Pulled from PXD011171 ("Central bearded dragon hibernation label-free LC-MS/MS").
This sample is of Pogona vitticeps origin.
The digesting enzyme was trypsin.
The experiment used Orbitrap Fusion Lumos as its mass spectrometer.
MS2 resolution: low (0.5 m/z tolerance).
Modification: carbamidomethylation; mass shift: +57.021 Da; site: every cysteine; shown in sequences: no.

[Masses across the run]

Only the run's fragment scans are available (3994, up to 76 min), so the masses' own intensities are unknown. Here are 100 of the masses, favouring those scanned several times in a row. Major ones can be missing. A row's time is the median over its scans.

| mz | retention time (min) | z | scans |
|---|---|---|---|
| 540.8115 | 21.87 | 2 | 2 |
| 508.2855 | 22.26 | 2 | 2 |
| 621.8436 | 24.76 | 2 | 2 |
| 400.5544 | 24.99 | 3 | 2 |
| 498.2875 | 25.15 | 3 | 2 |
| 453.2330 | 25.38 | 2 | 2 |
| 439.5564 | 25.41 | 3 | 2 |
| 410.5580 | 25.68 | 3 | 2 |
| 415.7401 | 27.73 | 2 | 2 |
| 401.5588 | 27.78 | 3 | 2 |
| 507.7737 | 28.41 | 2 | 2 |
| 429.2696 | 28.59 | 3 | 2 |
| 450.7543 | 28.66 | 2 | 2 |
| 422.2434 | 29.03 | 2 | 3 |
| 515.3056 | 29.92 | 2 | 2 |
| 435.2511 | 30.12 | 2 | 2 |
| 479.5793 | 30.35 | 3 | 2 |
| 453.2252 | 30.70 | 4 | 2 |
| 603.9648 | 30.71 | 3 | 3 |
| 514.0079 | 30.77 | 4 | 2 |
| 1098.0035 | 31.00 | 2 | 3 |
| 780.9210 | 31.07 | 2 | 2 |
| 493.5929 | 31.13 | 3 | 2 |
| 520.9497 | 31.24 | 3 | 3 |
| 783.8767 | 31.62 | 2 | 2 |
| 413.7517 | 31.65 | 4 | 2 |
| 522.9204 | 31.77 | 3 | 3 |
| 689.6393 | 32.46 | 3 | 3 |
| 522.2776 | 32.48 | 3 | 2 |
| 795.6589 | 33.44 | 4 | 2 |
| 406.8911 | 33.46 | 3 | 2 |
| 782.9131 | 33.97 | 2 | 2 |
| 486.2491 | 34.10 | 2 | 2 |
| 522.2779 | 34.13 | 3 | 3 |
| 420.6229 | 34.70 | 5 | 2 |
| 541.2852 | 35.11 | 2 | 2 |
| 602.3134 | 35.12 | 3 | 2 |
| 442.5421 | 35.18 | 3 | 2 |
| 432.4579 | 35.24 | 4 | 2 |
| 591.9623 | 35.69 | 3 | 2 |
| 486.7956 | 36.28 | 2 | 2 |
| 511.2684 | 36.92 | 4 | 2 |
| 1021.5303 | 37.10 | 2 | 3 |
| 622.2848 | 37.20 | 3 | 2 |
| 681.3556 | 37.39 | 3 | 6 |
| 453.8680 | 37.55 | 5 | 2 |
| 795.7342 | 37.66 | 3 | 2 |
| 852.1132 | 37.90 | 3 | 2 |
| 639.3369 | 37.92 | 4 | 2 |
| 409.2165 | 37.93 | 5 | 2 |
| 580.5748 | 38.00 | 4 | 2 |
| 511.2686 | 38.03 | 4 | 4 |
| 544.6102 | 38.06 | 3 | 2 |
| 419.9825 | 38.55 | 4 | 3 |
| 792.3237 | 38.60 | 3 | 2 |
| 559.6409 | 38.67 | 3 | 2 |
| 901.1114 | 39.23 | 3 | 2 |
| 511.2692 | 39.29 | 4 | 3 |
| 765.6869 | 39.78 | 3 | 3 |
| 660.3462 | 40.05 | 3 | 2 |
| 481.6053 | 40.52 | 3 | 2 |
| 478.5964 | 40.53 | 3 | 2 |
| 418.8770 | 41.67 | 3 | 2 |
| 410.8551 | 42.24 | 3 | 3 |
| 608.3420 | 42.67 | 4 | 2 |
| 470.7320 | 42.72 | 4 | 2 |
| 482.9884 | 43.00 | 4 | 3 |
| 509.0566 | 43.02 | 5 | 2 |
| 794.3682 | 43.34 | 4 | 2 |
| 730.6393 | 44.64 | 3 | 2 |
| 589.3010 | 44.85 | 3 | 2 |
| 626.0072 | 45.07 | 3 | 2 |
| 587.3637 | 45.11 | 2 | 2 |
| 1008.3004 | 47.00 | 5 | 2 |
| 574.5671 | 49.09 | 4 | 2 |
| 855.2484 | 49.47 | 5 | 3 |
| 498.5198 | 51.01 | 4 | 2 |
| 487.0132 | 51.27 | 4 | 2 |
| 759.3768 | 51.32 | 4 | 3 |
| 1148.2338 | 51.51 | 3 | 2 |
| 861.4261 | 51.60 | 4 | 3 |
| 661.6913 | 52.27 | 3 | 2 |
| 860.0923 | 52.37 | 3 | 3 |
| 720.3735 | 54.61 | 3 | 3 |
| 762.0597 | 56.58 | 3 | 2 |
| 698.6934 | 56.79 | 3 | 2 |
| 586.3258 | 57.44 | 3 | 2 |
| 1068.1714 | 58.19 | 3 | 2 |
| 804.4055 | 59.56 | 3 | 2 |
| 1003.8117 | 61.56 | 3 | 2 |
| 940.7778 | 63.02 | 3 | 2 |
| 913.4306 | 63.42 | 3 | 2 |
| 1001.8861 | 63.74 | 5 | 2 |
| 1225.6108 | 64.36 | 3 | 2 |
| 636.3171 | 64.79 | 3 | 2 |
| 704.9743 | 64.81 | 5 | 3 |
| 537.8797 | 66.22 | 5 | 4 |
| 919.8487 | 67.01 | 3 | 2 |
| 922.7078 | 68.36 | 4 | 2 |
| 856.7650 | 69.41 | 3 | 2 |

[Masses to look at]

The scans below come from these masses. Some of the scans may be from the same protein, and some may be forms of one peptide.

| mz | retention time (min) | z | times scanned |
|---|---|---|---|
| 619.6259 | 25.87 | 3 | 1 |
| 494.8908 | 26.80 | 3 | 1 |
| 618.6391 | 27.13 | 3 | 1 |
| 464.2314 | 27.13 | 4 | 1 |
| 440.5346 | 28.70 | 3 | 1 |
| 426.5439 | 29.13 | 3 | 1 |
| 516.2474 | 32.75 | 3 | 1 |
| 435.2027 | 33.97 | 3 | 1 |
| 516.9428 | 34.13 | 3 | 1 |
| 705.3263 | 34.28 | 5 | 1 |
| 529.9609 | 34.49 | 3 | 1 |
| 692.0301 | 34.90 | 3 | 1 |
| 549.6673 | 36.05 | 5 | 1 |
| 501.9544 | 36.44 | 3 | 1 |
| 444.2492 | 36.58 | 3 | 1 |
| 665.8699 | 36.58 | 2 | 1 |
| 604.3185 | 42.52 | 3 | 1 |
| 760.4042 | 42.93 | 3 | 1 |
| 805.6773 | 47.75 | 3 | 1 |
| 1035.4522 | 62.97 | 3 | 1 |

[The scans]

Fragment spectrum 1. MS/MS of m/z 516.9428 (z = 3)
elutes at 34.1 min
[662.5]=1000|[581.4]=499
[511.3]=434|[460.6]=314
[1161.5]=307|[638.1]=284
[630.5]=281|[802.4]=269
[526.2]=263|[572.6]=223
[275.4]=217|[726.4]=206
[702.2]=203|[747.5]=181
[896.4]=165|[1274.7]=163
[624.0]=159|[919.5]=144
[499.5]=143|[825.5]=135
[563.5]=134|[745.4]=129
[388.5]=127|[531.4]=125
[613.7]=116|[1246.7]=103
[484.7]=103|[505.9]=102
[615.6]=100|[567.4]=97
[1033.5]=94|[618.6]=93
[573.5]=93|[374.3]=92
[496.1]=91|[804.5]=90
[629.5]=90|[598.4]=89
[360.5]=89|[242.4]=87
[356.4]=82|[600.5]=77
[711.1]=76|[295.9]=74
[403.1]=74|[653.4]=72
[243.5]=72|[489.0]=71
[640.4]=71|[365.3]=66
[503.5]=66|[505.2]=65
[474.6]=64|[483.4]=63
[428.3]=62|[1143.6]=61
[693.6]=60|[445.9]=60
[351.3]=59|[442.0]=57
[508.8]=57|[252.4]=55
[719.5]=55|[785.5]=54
Fragment matches: none made
Best hit: no confident match

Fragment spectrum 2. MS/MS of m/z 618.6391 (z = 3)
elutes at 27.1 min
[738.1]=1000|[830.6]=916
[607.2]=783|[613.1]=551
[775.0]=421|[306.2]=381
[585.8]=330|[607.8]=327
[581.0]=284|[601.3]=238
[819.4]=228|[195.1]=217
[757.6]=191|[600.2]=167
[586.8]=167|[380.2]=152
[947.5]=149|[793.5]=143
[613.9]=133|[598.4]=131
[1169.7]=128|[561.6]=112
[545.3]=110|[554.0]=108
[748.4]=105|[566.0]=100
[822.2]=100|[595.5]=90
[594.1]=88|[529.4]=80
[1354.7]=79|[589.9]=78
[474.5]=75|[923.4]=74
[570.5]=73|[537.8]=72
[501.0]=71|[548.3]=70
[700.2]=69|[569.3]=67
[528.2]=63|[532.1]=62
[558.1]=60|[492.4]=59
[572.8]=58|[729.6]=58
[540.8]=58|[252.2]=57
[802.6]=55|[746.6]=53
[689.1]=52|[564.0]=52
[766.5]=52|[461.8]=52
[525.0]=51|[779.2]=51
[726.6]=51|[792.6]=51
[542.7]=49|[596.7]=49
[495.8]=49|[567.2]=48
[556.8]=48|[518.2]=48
Fragment matches:
306.2  y2 +MR
748.4  y6
819.4  y7 +A
947.5  y8 +K
474.5  y8 2+
738.1  y13 2+
830.6  y15 2+ +GQ
195.1  b2 +GH
252.2  b3 +G
380.2  b4 +Q
779.2  b8
775.0  b15 2+
545.3  b11-NH3 2+ or b11-H2O 2+
554.0  b11 2+ or y15 3+
613.1  parent-H2O 3+
Best hit: GHGQPSSQKKAQQADMR
Estimated probability: 99%
Close rivals: n/a
Protein: Protein bassoon isoform X1 (BSN, A0ABM5FKL8)

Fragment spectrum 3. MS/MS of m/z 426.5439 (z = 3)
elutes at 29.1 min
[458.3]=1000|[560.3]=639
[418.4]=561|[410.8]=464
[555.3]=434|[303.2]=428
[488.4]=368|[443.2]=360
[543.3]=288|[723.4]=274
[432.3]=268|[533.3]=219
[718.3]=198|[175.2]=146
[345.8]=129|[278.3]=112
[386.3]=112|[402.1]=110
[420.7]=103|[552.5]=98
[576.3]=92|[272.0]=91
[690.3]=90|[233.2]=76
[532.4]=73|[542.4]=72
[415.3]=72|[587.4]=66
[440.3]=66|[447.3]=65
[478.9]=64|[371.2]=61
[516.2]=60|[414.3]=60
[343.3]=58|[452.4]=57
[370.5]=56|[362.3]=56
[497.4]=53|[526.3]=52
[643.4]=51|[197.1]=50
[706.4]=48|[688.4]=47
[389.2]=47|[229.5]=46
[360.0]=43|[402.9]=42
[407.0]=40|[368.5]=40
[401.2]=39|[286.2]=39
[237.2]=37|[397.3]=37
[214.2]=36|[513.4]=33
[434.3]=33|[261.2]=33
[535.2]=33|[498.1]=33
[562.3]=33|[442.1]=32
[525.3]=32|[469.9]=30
Fragment matches:
175.2  y1 +R
303.2  y2 +K
432.3  y3 +E
560.3  y4 +Q
723.4  y5 +Y
362.3  y5 2+
410.8  y6 2+ +P
214.2  b2 +GR
343.3  b3 +E
458.3  b4 +D
555.3  b5 +P
278.3  b5 2+
718.3  b6 +Y
488.4  b8 2+ +QE
552.5  b9 2+ +K
286.2  y2-NH3
414.3  y3-H2O
542.4  y4-H2O
197.1  b2-NH3
543.3  y4-NH3 or b9-H2O 2+
420.7  parent-H2O 3+
Best hit: GREDPYQEKR
Estimated probability: 99%
Close rivals: n/a
Protein: Protein bassoon isoform X1 (BSN, A0ABM5FKL8)

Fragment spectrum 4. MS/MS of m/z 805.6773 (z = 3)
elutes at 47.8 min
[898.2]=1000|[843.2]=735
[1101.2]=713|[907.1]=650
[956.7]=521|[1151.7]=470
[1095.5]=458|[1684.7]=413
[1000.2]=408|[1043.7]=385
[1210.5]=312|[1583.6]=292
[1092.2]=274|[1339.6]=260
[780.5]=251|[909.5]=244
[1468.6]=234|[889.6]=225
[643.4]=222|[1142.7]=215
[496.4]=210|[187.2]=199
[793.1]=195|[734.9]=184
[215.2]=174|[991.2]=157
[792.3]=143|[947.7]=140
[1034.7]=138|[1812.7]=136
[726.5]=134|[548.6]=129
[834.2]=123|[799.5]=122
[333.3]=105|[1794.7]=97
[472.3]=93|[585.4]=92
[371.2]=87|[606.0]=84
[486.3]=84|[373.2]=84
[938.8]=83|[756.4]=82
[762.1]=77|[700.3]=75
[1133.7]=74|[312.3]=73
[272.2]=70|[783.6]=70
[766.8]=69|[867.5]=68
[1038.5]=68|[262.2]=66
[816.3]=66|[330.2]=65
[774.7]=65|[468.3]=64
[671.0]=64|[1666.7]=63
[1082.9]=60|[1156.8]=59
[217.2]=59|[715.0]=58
Fragment matches:
262.2  y2 +SR
333.3  y3 +A
496.4  y4 +Y
643.4  y5 +F
780.5  y6 +H
909.5  y7 +E
1038.5  y8 +E
1095.5  y9 +G
548.6  y9 2+
1210.5  y10 +D
606.0  y10 2+
1339.6  y11 +E
1468.6  y12 +E
734.9  y12 2+
1583.6  y13 +D
792.3  y13 2+
1684.7  y14 +T
843.2  y14 2+
1812.7  y15 +Q
907.1  y15 2+
956.7  y16 2+ +V
1000.2  y17 2+ +S
1043.7  y18 2+ +S
1101.2  y19 2+ +D
1151.7  y20 2+ +T
215.2  b2 +IT
330.2  b3 +D
1666.7  y14-H2O
1794.7  y15-H2O
1034.7  y18-H2O 2+
1142.7  y20-H2O 2+
312.3  b3-H2O
486.3  b5-H2O
187.2  a2
Best hit: ITDSSVQTDEEDGEEHFYASR
Estimated probability: 99%
Close rivals: n/a
Protein: Protein bassoon isoform X1 (BSN, A0ABM5FKL8)

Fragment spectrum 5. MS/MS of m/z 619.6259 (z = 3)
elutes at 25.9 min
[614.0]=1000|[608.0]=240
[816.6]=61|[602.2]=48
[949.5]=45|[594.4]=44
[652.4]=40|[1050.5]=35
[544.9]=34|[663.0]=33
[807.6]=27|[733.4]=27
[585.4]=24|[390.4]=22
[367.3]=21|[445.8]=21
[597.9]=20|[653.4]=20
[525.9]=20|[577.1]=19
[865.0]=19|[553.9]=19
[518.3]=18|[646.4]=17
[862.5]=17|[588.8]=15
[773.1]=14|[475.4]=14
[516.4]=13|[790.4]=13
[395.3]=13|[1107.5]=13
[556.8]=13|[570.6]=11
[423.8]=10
Fragment matches:
390.4  y3 +SQR
733.4  y6 +SQK
367.3  y6 2+
949.5  y8 +SE
1050.5  y9 +T
594.4  y10 2+ +H
663.0  y11 2+ +H
816.6  y14 2+ +SGY
544.9  y14 3+
585.4  y10-H2O 2+
652.4  b6-H2O
445.8  b8-H2O 2+
614.0  parent-H2O 3+
Best hit: QPSGYHHTSESQKSQR
Estimated probability: 99%
Close rivals: n/a
Protein: Protein bassoon isoform X1 (BSN, A0ABM5FKL8)

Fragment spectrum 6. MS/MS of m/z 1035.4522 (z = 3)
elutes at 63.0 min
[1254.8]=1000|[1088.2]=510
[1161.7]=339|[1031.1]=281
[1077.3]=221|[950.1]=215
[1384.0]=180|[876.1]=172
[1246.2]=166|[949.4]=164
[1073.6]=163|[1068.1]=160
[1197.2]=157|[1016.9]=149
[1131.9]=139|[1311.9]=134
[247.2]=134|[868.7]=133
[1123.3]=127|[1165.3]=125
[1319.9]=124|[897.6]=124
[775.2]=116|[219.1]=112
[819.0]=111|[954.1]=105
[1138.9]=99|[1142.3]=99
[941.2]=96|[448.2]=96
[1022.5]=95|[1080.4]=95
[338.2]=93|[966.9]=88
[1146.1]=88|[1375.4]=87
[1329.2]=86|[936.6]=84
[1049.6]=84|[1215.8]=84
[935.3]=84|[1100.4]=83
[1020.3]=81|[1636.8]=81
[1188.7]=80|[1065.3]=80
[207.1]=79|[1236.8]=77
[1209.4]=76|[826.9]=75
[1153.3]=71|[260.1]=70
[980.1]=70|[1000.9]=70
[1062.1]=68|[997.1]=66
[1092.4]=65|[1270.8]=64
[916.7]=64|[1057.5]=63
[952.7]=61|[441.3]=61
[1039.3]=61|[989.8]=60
Fragment matches:
207.1  y2 +GM
338.2  y3 +M
247.2  b2 +VF
1636.8  b15
819.0  b15 2+
876.1  b16 2+ +N
949.4  b17 2+ +F
1031.1  b18 2+ +Y
1088.2  b19 2+ +N
1161.7  b20 2+ +F
1197.2  b21 2+ +A
1254.8  b22 2+ +D
1384.0  b24 2+ +MQ
966.9  b25 3+ +M
448.2  y4-H2O
1375.4  b24-H2O 2+
219.1  a2
Best hit: VFVSEDKSSASREVDNFYNFADMQMGM
Estimated probability: 90%
Close rivals: n/a
Protein: Protein XRP2 (RP2, A0A6J0TZH8)

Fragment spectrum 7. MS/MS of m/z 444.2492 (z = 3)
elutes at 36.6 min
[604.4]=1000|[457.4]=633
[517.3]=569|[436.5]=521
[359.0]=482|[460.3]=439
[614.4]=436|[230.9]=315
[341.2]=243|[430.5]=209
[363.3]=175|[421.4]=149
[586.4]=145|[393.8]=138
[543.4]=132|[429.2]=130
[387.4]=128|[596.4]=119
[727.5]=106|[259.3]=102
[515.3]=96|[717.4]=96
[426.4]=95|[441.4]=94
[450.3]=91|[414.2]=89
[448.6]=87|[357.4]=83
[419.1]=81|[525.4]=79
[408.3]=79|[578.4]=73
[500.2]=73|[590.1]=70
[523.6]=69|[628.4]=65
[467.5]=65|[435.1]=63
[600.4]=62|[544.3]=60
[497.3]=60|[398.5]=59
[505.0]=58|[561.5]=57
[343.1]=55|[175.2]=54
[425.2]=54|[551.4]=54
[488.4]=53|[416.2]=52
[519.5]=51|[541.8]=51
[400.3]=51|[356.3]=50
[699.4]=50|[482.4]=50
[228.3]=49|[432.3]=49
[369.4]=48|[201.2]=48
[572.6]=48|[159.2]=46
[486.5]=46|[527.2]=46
Fragment matches:
175.2  y1 +R
363.3  y3 +ST
460.3  y4 +P
230.9  y4 2+
517.3  y5 +G
604.4  y6 +S
717.4  y7 +I
359.0  y7 2+
228.3  b2 +VK
414.2  b4 +SV
614.4  b6 +AE
727.5  b7 +I
436.5  b9 2+ +SG
450.3  y9-H2O 2+
543.4  y11-H2O 2+
457.4  a5
259.3  y5 2+ or y2-NH3
Best hit: VKSVAEISGPSTR
Estimated probability: 99%
Close rivals: n/a
Protein: Protein bassoon isoform X1 (BSN, A0ABM5FKL8)

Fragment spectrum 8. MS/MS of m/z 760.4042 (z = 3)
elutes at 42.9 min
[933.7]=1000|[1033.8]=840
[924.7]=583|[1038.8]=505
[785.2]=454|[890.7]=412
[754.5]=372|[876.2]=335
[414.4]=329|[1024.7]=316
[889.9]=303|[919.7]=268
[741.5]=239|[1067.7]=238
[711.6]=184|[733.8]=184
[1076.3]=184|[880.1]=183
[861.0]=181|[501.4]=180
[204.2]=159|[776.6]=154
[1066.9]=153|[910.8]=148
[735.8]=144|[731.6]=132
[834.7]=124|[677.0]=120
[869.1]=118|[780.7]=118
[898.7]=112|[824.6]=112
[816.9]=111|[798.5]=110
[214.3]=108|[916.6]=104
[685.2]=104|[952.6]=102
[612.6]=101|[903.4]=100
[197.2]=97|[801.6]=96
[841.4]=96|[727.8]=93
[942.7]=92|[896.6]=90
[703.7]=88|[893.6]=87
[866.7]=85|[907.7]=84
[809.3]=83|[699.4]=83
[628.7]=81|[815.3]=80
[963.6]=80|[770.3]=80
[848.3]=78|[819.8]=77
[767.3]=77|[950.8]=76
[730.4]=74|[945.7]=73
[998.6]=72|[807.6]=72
Fragment matches:
204.2  y2 +GK
414.4  y4 +PL
501.4  y5 +S
711.6  y7 +PI
798.5  y8 +S
880.1  y16 2+
1033.8  y19 2+ +PPI
214.3  b2 +GR
612.6  b11 2+
677.0  b12 2+ +E
785.2  b14 2+ +ES
889.9  b16 2+ +PI
933.7  b17 2+ +S
1038.8  b19 2+ +PL
1024.7  y19-H2O 2+
197.2  b2-NH3
824.6  b15-H2O 2+
924.7  b17-H2O 2+
741.5  b13 2+ or y20 3+
754.5  parent-H2O 3+
Best hit: GRPPIRTQTSEEESPISPLGK
Estimated probability: 99%
Close rivals: n/a
Protein: Protein bassoon isoform X1 (BSN, A0ABM5FKL8)

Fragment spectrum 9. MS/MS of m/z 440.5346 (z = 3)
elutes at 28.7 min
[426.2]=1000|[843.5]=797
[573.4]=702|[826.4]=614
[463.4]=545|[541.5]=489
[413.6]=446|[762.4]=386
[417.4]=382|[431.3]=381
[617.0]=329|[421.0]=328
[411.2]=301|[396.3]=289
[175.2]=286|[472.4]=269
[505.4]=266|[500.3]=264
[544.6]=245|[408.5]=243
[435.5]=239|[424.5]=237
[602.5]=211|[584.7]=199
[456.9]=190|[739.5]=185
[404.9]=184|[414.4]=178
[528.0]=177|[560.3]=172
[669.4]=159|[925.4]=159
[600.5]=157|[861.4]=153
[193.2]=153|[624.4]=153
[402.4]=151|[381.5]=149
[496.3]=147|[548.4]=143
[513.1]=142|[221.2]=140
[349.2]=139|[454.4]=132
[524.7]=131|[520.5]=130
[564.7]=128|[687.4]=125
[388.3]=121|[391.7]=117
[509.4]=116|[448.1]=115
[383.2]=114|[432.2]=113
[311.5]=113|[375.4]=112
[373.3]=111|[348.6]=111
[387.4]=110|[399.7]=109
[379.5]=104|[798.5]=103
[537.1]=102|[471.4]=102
Fragment matches:
349.2  y3 +SSR
496.3  y4 +M(ox)
624.4  y5 +K
739.5  y6 +D
826.4  y7 +S
413.6  y7 2+
925.4  y8 +V
463.4  y8 2+
617.0  y11 2+ +SGY
175.2  y1 or b2
573.4  y10 2+ or b11 2+
Best hit: SSGYVSDKM(ox)SSR
Estimated probability: 99%
Close rivals: n/a
Protein: Protein bassoon isoform X1 (BSN, A0ABM5FKL8)

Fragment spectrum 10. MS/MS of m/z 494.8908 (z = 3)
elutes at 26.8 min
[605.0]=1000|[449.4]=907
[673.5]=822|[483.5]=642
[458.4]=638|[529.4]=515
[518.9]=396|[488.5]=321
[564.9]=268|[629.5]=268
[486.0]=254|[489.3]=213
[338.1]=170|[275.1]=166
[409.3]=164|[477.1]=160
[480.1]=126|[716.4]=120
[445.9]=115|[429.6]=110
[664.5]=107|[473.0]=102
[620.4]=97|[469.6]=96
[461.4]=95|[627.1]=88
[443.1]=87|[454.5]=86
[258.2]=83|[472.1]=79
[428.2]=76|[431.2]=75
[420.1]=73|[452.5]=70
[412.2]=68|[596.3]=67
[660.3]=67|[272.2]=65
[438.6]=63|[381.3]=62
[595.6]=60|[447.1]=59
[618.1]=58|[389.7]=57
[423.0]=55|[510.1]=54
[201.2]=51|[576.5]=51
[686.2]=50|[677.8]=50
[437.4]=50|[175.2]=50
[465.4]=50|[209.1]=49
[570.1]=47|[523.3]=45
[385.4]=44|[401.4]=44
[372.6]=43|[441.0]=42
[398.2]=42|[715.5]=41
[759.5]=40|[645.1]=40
Fragment matches:
523.3  y5
660.3  y6 +H
437.4  y8 2+ +GR
518.9  y9 2+ +Y
605.0  y11 2+ +GD
673.5  y12 2+ +H
449.4  y12 3+
275.1  b2 +HH
412.2  b7 2+
664.5  y12-H2O 2+
Best hit: HHGDYGRHSSSSR
Estimated probability: 99%
Close rivals: n/a
Protein: Protein bassoon isoform X1 (BSN, A0ABM5FKL8)

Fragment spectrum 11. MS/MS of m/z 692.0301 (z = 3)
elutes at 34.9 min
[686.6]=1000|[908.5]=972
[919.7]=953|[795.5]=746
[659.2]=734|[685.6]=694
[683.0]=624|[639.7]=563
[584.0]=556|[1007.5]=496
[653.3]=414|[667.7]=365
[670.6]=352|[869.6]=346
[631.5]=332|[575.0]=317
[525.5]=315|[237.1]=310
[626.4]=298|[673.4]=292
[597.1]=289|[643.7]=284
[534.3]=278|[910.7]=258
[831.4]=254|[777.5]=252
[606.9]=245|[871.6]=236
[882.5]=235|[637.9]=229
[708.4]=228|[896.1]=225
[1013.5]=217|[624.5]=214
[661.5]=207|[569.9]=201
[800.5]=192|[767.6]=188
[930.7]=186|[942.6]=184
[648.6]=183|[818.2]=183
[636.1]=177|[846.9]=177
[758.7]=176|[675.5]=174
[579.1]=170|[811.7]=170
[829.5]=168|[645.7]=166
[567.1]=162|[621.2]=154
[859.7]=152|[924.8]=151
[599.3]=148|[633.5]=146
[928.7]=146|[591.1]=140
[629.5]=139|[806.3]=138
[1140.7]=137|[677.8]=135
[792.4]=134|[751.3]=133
Fragment matches:
579.1  y5
708.4  y6 +E
795.5  y7 +S
908.5  y8 +I
1007.5  y9 +V
597.1  y11 2+ +GK
919.7  y17 2+
659.2  y18 3+ +H
237.1  b2 +VH
767.6  b7
882.5  b8 +D
534.3  b10 2+ +GK
584.0  b11 2+ +V
525.5  b10-H2O 2+
575.0  b11-H2O 2+
631.5  b12-H2O 2+
Best hit: VHTTKTVDGKVISETSESR
Estimated probability: 99%
Close rivals: n/a
Protein: Keratin, type I cytoskeletal 18 (KRT18, A0A6J0SL64) (or a close relative)

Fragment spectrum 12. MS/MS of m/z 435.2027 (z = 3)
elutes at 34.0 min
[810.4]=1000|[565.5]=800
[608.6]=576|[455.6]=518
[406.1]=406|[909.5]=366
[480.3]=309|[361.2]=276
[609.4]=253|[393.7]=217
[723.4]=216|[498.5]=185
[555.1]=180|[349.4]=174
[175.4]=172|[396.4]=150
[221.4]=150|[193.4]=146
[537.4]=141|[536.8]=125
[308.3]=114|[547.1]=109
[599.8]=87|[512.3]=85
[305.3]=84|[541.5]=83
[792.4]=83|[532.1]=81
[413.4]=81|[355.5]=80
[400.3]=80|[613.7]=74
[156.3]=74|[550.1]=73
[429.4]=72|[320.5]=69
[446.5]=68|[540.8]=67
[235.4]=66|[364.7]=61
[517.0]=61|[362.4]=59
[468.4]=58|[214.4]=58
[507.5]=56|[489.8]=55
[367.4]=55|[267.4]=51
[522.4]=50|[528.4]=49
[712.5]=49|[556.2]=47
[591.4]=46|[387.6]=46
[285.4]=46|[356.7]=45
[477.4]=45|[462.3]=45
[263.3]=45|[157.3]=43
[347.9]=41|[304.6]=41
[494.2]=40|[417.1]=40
Compared with scan 9, this peptide measures about 16.00 Da lighter. The peaks in common include scan 9's y3. Shifted by that mass, divided by the ion's charge: scan 9's y4 to 480.3, y5 to 608.6, y6 to 723.4, y7 to 810.4, y7 2+ to 406.1.
Fragment matches:
349.4  y3 +SSR
480.3  y4 +M
608.6  y5 +K
723.4  y6 +D
810.4  y7 +S
406.1  y7 2+
909.5  y8 +V
455.6  y8 2+
536.8  y9 2+ +Y
494.2  b5
462.3  y4-H2O
591.4  y5-NH3
565.5  y10 2+ or b11 2+
609.4  y5 isotope
Best hit: SSGYVSDKMSSR
Estimated probability: 99%
Close rivals: n/a
Protein: Protein bassoon isoform X1 (BSN, A0ABM5FKL8)

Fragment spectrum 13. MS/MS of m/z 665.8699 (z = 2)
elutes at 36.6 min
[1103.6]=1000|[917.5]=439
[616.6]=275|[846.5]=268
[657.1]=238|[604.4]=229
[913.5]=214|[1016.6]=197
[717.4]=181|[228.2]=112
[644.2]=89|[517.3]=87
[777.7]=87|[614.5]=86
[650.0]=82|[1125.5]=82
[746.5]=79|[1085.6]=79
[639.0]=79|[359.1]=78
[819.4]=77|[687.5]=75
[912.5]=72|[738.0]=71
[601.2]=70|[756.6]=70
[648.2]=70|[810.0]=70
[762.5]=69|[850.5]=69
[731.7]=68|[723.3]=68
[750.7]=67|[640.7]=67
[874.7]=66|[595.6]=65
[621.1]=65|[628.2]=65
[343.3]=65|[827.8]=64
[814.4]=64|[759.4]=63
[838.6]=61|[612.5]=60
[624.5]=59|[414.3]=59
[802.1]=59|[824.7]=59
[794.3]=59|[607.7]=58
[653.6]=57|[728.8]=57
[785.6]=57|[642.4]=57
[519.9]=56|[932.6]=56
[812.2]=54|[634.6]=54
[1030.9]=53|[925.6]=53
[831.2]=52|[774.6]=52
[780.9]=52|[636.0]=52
Same neutral mass as scan 7, in a different charge state and at about the same time. Shared peaks include scan 7's b2, b4, b6, y5, y6 and y7.
Fragment matches:
517.3  y5
604.4  y6 +S
717.4  y7 +I
846.5  y8 +E
917.5  y9 +A
1016.6  y10 +V
1103.6  y11 +S
616.6  y12 2+ +K
228.2  b2 +VK
414.3  b4 +SV
614.5  b6 +AE
814.4  b8 +IS
1085.6  y11-H2O
657.1  parent-H2O 2+
Best hit: VKSVAEISGPSTR
Estimated probability: 99%
Close rivals: n/a
Protein: Protein bassoon isoform X1 (BSN, A0ABM5FKL8)

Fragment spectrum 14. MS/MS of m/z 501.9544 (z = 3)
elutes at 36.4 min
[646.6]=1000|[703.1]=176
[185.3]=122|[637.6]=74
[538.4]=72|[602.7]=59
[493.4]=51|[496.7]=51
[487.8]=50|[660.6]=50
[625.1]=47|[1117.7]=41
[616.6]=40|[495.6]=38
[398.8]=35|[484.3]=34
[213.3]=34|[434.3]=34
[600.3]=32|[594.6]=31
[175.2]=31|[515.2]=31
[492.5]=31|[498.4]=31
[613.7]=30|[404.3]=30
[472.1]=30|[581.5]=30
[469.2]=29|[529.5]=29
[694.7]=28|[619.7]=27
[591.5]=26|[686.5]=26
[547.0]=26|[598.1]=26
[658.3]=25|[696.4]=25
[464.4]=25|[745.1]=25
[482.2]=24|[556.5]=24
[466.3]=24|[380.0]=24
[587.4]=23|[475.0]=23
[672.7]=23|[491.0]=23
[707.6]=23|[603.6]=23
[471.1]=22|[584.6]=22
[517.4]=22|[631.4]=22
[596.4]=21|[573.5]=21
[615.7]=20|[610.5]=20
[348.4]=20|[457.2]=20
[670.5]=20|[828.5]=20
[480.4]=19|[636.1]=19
Fragment matches:
175.2  y1 +R
380.0  y6 2+
487.8  y8 2+ +SE
538.4  y9 2+ +T
646.6  y11 2+ +SE
703.1  y12 2+ +I
213.3  b2 +VI
185.3  a2
Best hit: VISETSESRVLKR
Estimated probability: 99%
Close rivals: n/a
Protein: Keratin, type I cytoskeletal 18 (KRT18, A0A6J0SL64) (or a close relative)

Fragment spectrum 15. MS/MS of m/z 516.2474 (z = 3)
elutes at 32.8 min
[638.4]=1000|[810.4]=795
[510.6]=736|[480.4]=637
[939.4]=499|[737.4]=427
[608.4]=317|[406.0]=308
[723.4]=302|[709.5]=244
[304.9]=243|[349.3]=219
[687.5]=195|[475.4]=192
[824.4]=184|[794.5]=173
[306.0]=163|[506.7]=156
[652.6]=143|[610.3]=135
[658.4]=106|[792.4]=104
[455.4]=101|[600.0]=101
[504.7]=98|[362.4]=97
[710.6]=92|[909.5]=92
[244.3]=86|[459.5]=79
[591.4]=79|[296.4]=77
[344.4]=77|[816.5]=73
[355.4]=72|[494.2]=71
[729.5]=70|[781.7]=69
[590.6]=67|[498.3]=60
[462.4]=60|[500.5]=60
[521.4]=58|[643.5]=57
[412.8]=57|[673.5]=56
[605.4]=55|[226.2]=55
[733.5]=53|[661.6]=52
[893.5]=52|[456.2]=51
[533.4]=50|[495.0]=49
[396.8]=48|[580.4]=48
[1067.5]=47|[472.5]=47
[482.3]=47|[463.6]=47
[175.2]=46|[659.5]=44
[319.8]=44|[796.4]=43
Against scan 12, the neutral mass is about 243.13 Da heavier. Shared peaks include scan 12's y3, y4, y5, y6, y7, y7 2+, y8 and y8 2+. Shifted by that mass: scan 12's b5 to 737.4 (b7 here).
Fragment matches:
175.2  y1 +R
349.3  y3 +SS
480.4  y4 +M
608.4  y5 +K
304.9  y5 2+
723.4  y6 +D
362.4  y6 2+
810.4  y7 +S
406.0  y7 2+
909.5  y8 +V
455.4  y8 2+
652.6  y12 2+
244.3  b2 +SR
475.4  b5 +SSG
638.4  b6 +Y
319.8  b6 2+
737.4  b7 +V
824.4  b8 +S
412.8  b8 2+
939.4  b9 +D
1067.5  b10 +K
792.4  y7-H2O
396.8  y7-H2O 2+
226.2  b2-H2O
610.3  a6
709.5  a7
600.0  b11 2+ or y11-H2O 2+
510.6  parent-H2O 3+
Best hit: SRSSGYVSDKMSSR
Estimated probability: 99%
Close rivals: n/a
Protein: Protein bassoon isoform X1 (BSN, A0ABM5FKL8)

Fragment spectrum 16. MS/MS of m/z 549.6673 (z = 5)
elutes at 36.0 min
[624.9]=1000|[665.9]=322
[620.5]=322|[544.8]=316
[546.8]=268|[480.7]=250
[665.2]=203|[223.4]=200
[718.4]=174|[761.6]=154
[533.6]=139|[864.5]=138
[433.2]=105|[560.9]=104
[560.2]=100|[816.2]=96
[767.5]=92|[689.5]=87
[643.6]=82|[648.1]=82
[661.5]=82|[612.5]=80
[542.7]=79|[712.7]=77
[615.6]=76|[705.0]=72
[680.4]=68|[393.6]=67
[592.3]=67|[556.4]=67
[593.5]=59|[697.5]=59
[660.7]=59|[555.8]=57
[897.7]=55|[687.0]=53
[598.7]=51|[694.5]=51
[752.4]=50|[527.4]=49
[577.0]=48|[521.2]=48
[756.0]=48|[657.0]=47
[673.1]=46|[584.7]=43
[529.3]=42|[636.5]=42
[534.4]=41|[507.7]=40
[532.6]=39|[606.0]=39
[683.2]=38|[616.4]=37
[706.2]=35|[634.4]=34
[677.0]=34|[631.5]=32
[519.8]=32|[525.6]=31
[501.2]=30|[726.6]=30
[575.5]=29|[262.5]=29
Fragment matches:
680.4  y6
767.5  y7 +S
864.5  y8 +P
612.5  y12 2+
752.4  b6
761.6  b12 2+
689.5  b18 3+
718.4  b19 3+ +S
665.2  b5 or y18 3+
Best hit: SYERESMERPQKGSSKPSSLSMSR
Estimated probability: 99%
Close rivals: n/a
Protein: Protein bassoon isoform X1 (BSN, A0ABM5FKL8)

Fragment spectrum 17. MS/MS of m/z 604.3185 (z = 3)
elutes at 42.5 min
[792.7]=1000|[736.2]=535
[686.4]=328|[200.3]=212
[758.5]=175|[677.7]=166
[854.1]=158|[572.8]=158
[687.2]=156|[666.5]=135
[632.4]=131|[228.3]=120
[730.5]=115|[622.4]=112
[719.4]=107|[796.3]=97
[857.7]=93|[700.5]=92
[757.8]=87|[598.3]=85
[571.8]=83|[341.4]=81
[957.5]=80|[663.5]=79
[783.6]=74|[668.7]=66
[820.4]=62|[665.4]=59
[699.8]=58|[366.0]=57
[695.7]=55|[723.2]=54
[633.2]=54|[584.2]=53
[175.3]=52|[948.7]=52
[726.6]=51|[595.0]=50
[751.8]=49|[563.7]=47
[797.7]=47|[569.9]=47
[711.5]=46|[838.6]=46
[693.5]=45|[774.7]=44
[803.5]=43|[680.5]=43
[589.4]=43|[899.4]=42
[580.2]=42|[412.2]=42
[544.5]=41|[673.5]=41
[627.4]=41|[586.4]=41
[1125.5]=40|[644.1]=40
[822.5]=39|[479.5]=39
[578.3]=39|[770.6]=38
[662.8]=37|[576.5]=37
Fragment matches:
175.3  y1 +R
730.5  y6
571.8  y10 2+
622.4  y11 2+ +T
686.4  y12 2+ +Q
736.2  y13 2+ +V
792.7  y14 2+ +L
228.3  b2 +NI
341.4  b3 +L
677.7  y12-H2O 2+
200.3  a2
Best hit: NILVQTPEADSPQSRR
Estimated probability: 90%
Close rivals: n/a
Protein: E3 ubiquitin-protein ligase TRIM9 isoform X1 (TRIM9, A0ABM5FC67)

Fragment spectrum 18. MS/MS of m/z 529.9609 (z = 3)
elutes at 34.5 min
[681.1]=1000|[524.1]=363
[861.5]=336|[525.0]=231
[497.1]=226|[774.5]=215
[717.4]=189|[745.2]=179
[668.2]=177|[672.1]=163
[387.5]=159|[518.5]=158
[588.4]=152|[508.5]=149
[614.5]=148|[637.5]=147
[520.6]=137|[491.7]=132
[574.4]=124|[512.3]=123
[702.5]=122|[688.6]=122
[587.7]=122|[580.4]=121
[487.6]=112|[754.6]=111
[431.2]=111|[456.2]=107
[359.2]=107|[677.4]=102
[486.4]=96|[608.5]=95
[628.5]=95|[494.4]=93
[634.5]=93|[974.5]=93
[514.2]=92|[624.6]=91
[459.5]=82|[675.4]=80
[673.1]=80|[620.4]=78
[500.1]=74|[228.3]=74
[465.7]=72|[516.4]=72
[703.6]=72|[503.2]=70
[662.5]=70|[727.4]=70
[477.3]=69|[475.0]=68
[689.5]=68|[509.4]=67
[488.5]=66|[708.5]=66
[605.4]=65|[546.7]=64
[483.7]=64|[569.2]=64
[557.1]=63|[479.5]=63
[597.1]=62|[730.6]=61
Against scan 7, this peptide measures about 257.14 Da heavier. Shared peaks include scan 7's b2, b6 and b7. Moved by the same mass, divided by the ion's charge: that scan's y3 to 620.4 (y5 here), y4 to 717.4 (y6 here), y4 2+ to 359.2 (y6 2+ here), y5 to 774.5 (y7 here), y6 to 861.5 (y8 here).
Fragment matches:
620.4  y5
717.4  y6 +P
359.2  y6 2+
774.5  y7 +G
861.5  y8 +S
431.2  y8 2+
974.5  y9 +I
637.5  y12 2+ +VAE
681.1  y13 2+ +S
745.2  y14 2+ +K
497.1  y14 3+
228.3  b2 +VK
614.5  b6
727.4  b7 +I
524.1  parent-H2O 3+
Best hit: VKSVAEISGPSTREK
Estimated probability: 99%
Close rivals: n/a
Protein: Protein bassoon isoform X1 (BSN, A0ABM5FKL8)

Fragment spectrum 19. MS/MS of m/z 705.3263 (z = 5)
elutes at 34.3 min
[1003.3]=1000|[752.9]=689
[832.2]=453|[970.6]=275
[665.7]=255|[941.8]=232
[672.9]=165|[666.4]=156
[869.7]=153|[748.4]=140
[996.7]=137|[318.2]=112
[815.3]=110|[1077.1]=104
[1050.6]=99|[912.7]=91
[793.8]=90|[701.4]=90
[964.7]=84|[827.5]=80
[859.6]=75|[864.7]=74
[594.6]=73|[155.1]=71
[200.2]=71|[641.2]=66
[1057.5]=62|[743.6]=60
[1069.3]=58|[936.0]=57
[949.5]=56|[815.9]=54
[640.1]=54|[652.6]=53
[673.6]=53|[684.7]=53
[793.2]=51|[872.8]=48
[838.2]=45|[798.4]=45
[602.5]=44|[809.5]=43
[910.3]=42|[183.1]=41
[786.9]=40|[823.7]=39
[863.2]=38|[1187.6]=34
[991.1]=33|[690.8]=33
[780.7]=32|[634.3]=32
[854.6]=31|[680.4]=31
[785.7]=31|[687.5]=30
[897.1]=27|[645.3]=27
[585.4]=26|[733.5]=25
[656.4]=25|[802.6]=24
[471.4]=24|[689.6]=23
Relative to scan 5, the neutral mass is about 1665.74 Da heavier. Shared peaks include that scan's y6, y8 and y9.
Fragment matches:
733.5  y6
949.5  y8 +SE
1050.6  y9 +T
1187.6  y10 +H
815.3  y21 3+
869.7  y22 3+ +Y
912.7  y23 3+ +E
941.8  y24 3+ +S
970.6  y25 3+ +S
200.2  b2 +AQ
701.4  b7
964.7  y25-H2O 3+
183.1  b2-NH3
Best hit: AQPGYPSSEYSQQSRQPSGYHHTSESQKSQR
Estimated probability: 99%
Close rivals: n/a
Protein: Protein bassoon isoform X1 (BSN, A0ABM5FKL8)

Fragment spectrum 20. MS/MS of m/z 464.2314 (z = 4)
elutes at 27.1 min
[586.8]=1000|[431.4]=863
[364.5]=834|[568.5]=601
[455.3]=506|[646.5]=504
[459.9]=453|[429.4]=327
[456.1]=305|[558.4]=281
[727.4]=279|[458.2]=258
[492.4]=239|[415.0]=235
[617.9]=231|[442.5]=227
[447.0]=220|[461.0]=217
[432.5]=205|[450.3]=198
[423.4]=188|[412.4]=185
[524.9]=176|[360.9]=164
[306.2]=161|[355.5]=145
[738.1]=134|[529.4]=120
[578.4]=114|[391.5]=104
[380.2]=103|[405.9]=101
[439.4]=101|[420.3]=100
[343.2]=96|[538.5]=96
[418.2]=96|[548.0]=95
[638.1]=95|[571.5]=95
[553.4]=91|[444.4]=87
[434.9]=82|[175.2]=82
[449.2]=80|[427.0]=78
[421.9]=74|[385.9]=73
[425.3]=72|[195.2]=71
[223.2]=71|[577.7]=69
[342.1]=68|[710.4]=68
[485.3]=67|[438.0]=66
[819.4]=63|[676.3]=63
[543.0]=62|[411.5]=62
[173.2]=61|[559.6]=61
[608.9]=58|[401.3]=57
The same neutral mass as scan 2, at another charge and at about the same time. Recurring here: that scan's b2, b4, y2, y7 and y13 2+.
Fragment matches:
175.2  y1 +R
306.2  y2 +M
819.4  y7
538.5  y9 2+ +KK
431.4  y11 3+ +SQ
738.1  y13 2+ +PS
195.2  b2 +GH
380.2  b4 +GQ
617.9  b12 2+
412.4  b12 3+
455.3  b13 3+ +Q
608.9  b12-H2O 2+
492.4  y4 or y13 3+
Best hit: GHGQPSSQKKAQQADMR
Estimated probability: 99%
Close rivals: n/a
Protein: Protein bassoon isoform X1 (BSN, A0ABM5FKL8)

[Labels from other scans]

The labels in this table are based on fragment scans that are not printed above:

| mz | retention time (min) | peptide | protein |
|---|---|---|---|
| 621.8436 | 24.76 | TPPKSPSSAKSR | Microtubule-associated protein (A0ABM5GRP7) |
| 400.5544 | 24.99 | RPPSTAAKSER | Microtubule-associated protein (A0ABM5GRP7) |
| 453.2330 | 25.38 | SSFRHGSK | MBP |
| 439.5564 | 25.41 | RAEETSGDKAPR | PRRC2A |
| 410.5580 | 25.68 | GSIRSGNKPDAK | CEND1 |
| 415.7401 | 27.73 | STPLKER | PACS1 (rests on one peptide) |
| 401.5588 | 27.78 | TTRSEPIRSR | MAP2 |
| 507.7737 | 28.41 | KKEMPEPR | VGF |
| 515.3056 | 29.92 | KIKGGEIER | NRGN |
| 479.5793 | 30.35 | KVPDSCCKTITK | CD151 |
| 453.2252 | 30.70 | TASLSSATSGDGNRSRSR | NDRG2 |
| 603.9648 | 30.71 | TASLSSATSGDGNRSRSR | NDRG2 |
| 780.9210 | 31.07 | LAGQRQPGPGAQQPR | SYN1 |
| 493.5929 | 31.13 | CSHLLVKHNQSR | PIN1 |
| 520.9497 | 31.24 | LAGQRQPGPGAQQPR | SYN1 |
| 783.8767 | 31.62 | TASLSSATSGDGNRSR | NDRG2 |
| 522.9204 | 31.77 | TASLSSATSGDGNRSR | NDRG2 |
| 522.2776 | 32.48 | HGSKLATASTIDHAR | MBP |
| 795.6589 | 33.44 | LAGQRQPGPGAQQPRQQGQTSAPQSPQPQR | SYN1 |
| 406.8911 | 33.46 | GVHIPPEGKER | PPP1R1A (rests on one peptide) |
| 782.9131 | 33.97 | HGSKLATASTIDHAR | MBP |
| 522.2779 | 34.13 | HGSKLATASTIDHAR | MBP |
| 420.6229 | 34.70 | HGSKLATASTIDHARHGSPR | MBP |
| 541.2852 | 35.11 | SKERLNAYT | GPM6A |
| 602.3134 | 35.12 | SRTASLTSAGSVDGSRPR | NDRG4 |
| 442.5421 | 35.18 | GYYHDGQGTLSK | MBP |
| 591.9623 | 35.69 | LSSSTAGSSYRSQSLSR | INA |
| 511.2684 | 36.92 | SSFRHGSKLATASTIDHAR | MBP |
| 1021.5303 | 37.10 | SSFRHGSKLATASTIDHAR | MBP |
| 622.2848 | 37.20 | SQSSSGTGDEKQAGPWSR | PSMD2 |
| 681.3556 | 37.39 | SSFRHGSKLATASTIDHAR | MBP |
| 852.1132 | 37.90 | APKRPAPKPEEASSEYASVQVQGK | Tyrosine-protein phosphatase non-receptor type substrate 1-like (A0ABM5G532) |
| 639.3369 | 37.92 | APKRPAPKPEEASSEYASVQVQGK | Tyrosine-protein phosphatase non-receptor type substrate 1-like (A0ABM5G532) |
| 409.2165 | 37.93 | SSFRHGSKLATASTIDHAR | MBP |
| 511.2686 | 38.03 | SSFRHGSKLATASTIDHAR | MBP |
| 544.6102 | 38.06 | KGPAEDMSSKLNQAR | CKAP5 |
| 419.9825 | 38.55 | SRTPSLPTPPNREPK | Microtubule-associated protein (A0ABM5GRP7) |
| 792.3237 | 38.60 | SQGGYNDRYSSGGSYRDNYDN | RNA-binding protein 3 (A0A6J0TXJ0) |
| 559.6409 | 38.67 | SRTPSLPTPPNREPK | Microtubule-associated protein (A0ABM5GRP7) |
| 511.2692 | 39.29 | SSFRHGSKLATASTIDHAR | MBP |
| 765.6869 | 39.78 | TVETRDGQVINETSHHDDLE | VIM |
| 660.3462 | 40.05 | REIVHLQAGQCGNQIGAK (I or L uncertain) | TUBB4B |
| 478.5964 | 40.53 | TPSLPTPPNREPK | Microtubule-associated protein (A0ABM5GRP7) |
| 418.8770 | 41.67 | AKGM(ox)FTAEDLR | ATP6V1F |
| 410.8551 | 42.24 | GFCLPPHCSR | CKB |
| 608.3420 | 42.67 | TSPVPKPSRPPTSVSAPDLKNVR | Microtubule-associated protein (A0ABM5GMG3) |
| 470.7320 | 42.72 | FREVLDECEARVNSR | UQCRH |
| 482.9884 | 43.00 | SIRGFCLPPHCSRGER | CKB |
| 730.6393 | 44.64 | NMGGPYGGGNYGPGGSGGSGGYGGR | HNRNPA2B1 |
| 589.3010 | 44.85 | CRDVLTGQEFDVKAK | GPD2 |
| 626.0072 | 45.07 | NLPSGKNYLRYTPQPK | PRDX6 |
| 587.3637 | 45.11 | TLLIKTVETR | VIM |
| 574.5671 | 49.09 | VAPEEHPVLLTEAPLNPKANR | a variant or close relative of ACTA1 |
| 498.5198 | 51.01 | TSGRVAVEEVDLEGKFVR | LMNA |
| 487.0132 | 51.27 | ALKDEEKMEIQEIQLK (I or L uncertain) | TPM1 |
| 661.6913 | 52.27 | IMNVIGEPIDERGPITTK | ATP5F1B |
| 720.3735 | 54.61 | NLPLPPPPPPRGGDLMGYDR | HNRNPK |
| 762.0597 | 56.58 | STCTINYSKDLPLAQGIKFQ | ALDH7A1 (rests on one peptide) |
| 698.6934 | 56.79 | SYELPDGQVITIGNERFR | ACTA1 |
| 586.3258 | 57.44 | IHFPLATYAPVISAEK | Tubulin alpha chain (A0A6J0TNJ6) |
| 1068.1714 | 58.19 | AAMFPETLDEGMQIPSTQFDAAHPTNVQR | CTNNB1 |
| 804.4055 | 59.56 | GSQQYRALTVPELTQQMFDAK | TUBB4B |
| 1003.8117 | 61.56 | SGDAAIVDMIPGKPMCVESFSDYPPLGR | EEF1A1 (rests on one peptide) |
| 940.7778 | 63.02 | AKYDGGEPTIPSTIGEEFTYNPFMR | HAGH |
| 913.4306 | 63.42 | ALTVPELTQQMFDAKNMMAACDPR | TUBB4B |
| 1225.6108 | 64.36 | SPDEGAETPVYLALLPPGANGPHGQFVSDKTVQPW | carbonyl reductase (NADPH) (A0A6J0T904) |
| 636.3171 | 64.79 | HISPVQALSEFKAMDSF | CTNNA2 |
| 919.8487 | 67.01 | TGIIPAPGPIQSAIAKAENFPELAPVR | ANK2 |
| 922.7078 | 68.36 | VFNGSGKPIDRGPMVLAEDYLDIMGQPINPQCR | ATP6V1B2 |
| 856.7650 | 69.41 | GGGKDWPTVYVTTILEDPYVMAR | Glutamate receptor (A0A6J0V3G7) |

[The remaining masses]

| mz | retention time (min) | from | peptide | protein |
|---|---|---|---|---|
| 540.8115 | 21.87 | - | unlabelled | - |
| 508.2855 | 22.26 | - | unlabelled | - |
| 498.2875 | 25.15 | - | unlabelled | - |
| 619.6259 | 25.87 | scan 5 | QPSGYHHTSESQKSQR | BSN |
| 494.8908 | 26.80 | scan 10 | HHGDYGRHSSSSR | BSN |
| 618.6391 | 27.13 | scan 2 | GHGQPSSQKKAQQADMR | BSN |
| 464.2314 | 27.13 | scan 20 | GHGQPSSQKKAQQADMR | BSN |
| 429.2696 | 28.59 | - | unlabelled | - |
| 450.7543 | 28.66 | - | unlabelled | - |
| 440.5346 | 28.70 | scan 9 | SSGYVSDKM(ox)SSR | BSN |
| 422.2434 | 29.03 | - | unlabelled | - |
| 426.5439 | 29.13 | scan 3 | GREDPYQEKR | BSN |
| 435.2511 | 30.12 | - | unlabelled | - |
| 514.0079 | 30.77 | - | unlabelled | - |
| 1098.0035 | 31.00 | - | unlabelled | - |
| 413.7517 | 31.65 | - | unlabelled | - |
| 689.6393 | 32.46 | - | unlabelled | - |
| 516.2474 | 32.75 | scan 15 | SRSSGYVSDKMSSR | BSN |
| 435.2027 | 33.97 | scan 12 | SSGYVSDKMSSR | BSN |
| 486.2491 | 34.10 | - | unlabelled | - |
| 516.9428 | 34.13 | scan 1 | unlabelled | - |
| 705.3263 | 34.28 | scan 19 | AQPGYPSSEYSQQSRQPSGYHHTSESQKSQR | BSN |
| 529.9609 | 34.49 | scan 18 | VKSVAEISGPSTREK | BSN |
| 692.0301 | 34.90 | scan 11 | VHTTKTVDGKVISETSESR | KRT18 (or a close relative) |
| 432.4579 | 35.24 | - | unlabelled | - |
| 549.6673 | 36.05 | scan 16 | SYERESMERPQKGSSKPSSLSMSR | BSN |
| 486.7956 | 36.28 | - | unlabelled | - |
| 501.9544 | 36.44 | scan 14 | VISETSESRVLKR | KRT18 (or a close relative) |
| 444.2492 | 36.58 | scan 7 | VKSVAEISGPSTR | BSN |
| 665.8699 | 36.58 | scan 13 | VKSVAEISGPSTR | BSN |
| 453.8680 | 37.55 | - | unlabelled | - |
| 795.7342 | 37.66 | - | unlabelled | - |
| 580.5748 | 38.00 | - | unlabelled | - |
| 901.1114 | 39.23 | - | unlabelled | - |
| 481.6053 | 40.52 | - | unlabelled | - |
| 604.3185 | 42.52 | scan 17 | NILVQTPEADSPQSRR | TRIM9 |
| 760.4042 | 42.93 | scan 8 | GRPPIRTQTSEEESPISPLGK | BSN |
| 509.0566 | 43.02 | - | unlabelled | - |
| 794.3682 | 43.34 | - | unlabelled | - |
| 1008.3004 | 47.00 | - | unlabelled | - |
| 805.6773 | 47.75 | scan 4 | ITDSSVQTDEEDGEEHFYASR | BSN |
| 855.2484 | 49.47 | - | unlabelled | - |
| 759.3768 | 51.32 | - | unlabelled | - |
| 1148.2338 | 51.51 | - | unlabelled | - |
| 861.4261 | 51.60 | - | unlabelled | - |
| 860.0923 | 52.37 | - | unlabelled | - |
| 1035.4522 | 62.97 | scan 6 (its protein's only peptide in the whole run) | VFVSEDKSSASREVDNFYNFADMQMGM | RP2 (rests on one peptide) |
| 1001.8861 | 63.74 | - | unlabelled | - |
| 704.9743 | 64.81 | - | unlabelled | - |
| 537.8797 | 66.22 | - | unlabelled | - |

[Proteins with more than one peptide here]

- Scans 2, 3, 4, 5, 7, 8, 9, 10, 12, 13, 15, 16, 18, 19 and 20: 12 peptides of Protein bassoon isoform X1 (BSN, A0ABM5FKL8). These scans cover residues 1248-1257, 1396-1410, 2623-2643, 3511-3524, 3530-3574, 3711-3723 and 3748-3795 of its 4044 residues.
- Scans 11 and 14: 2 peptides of Keratin, type I cytoskeletal 18 (KRT18, A0A6J0SL64). These scans cover residues 415-437 of its 437 residues.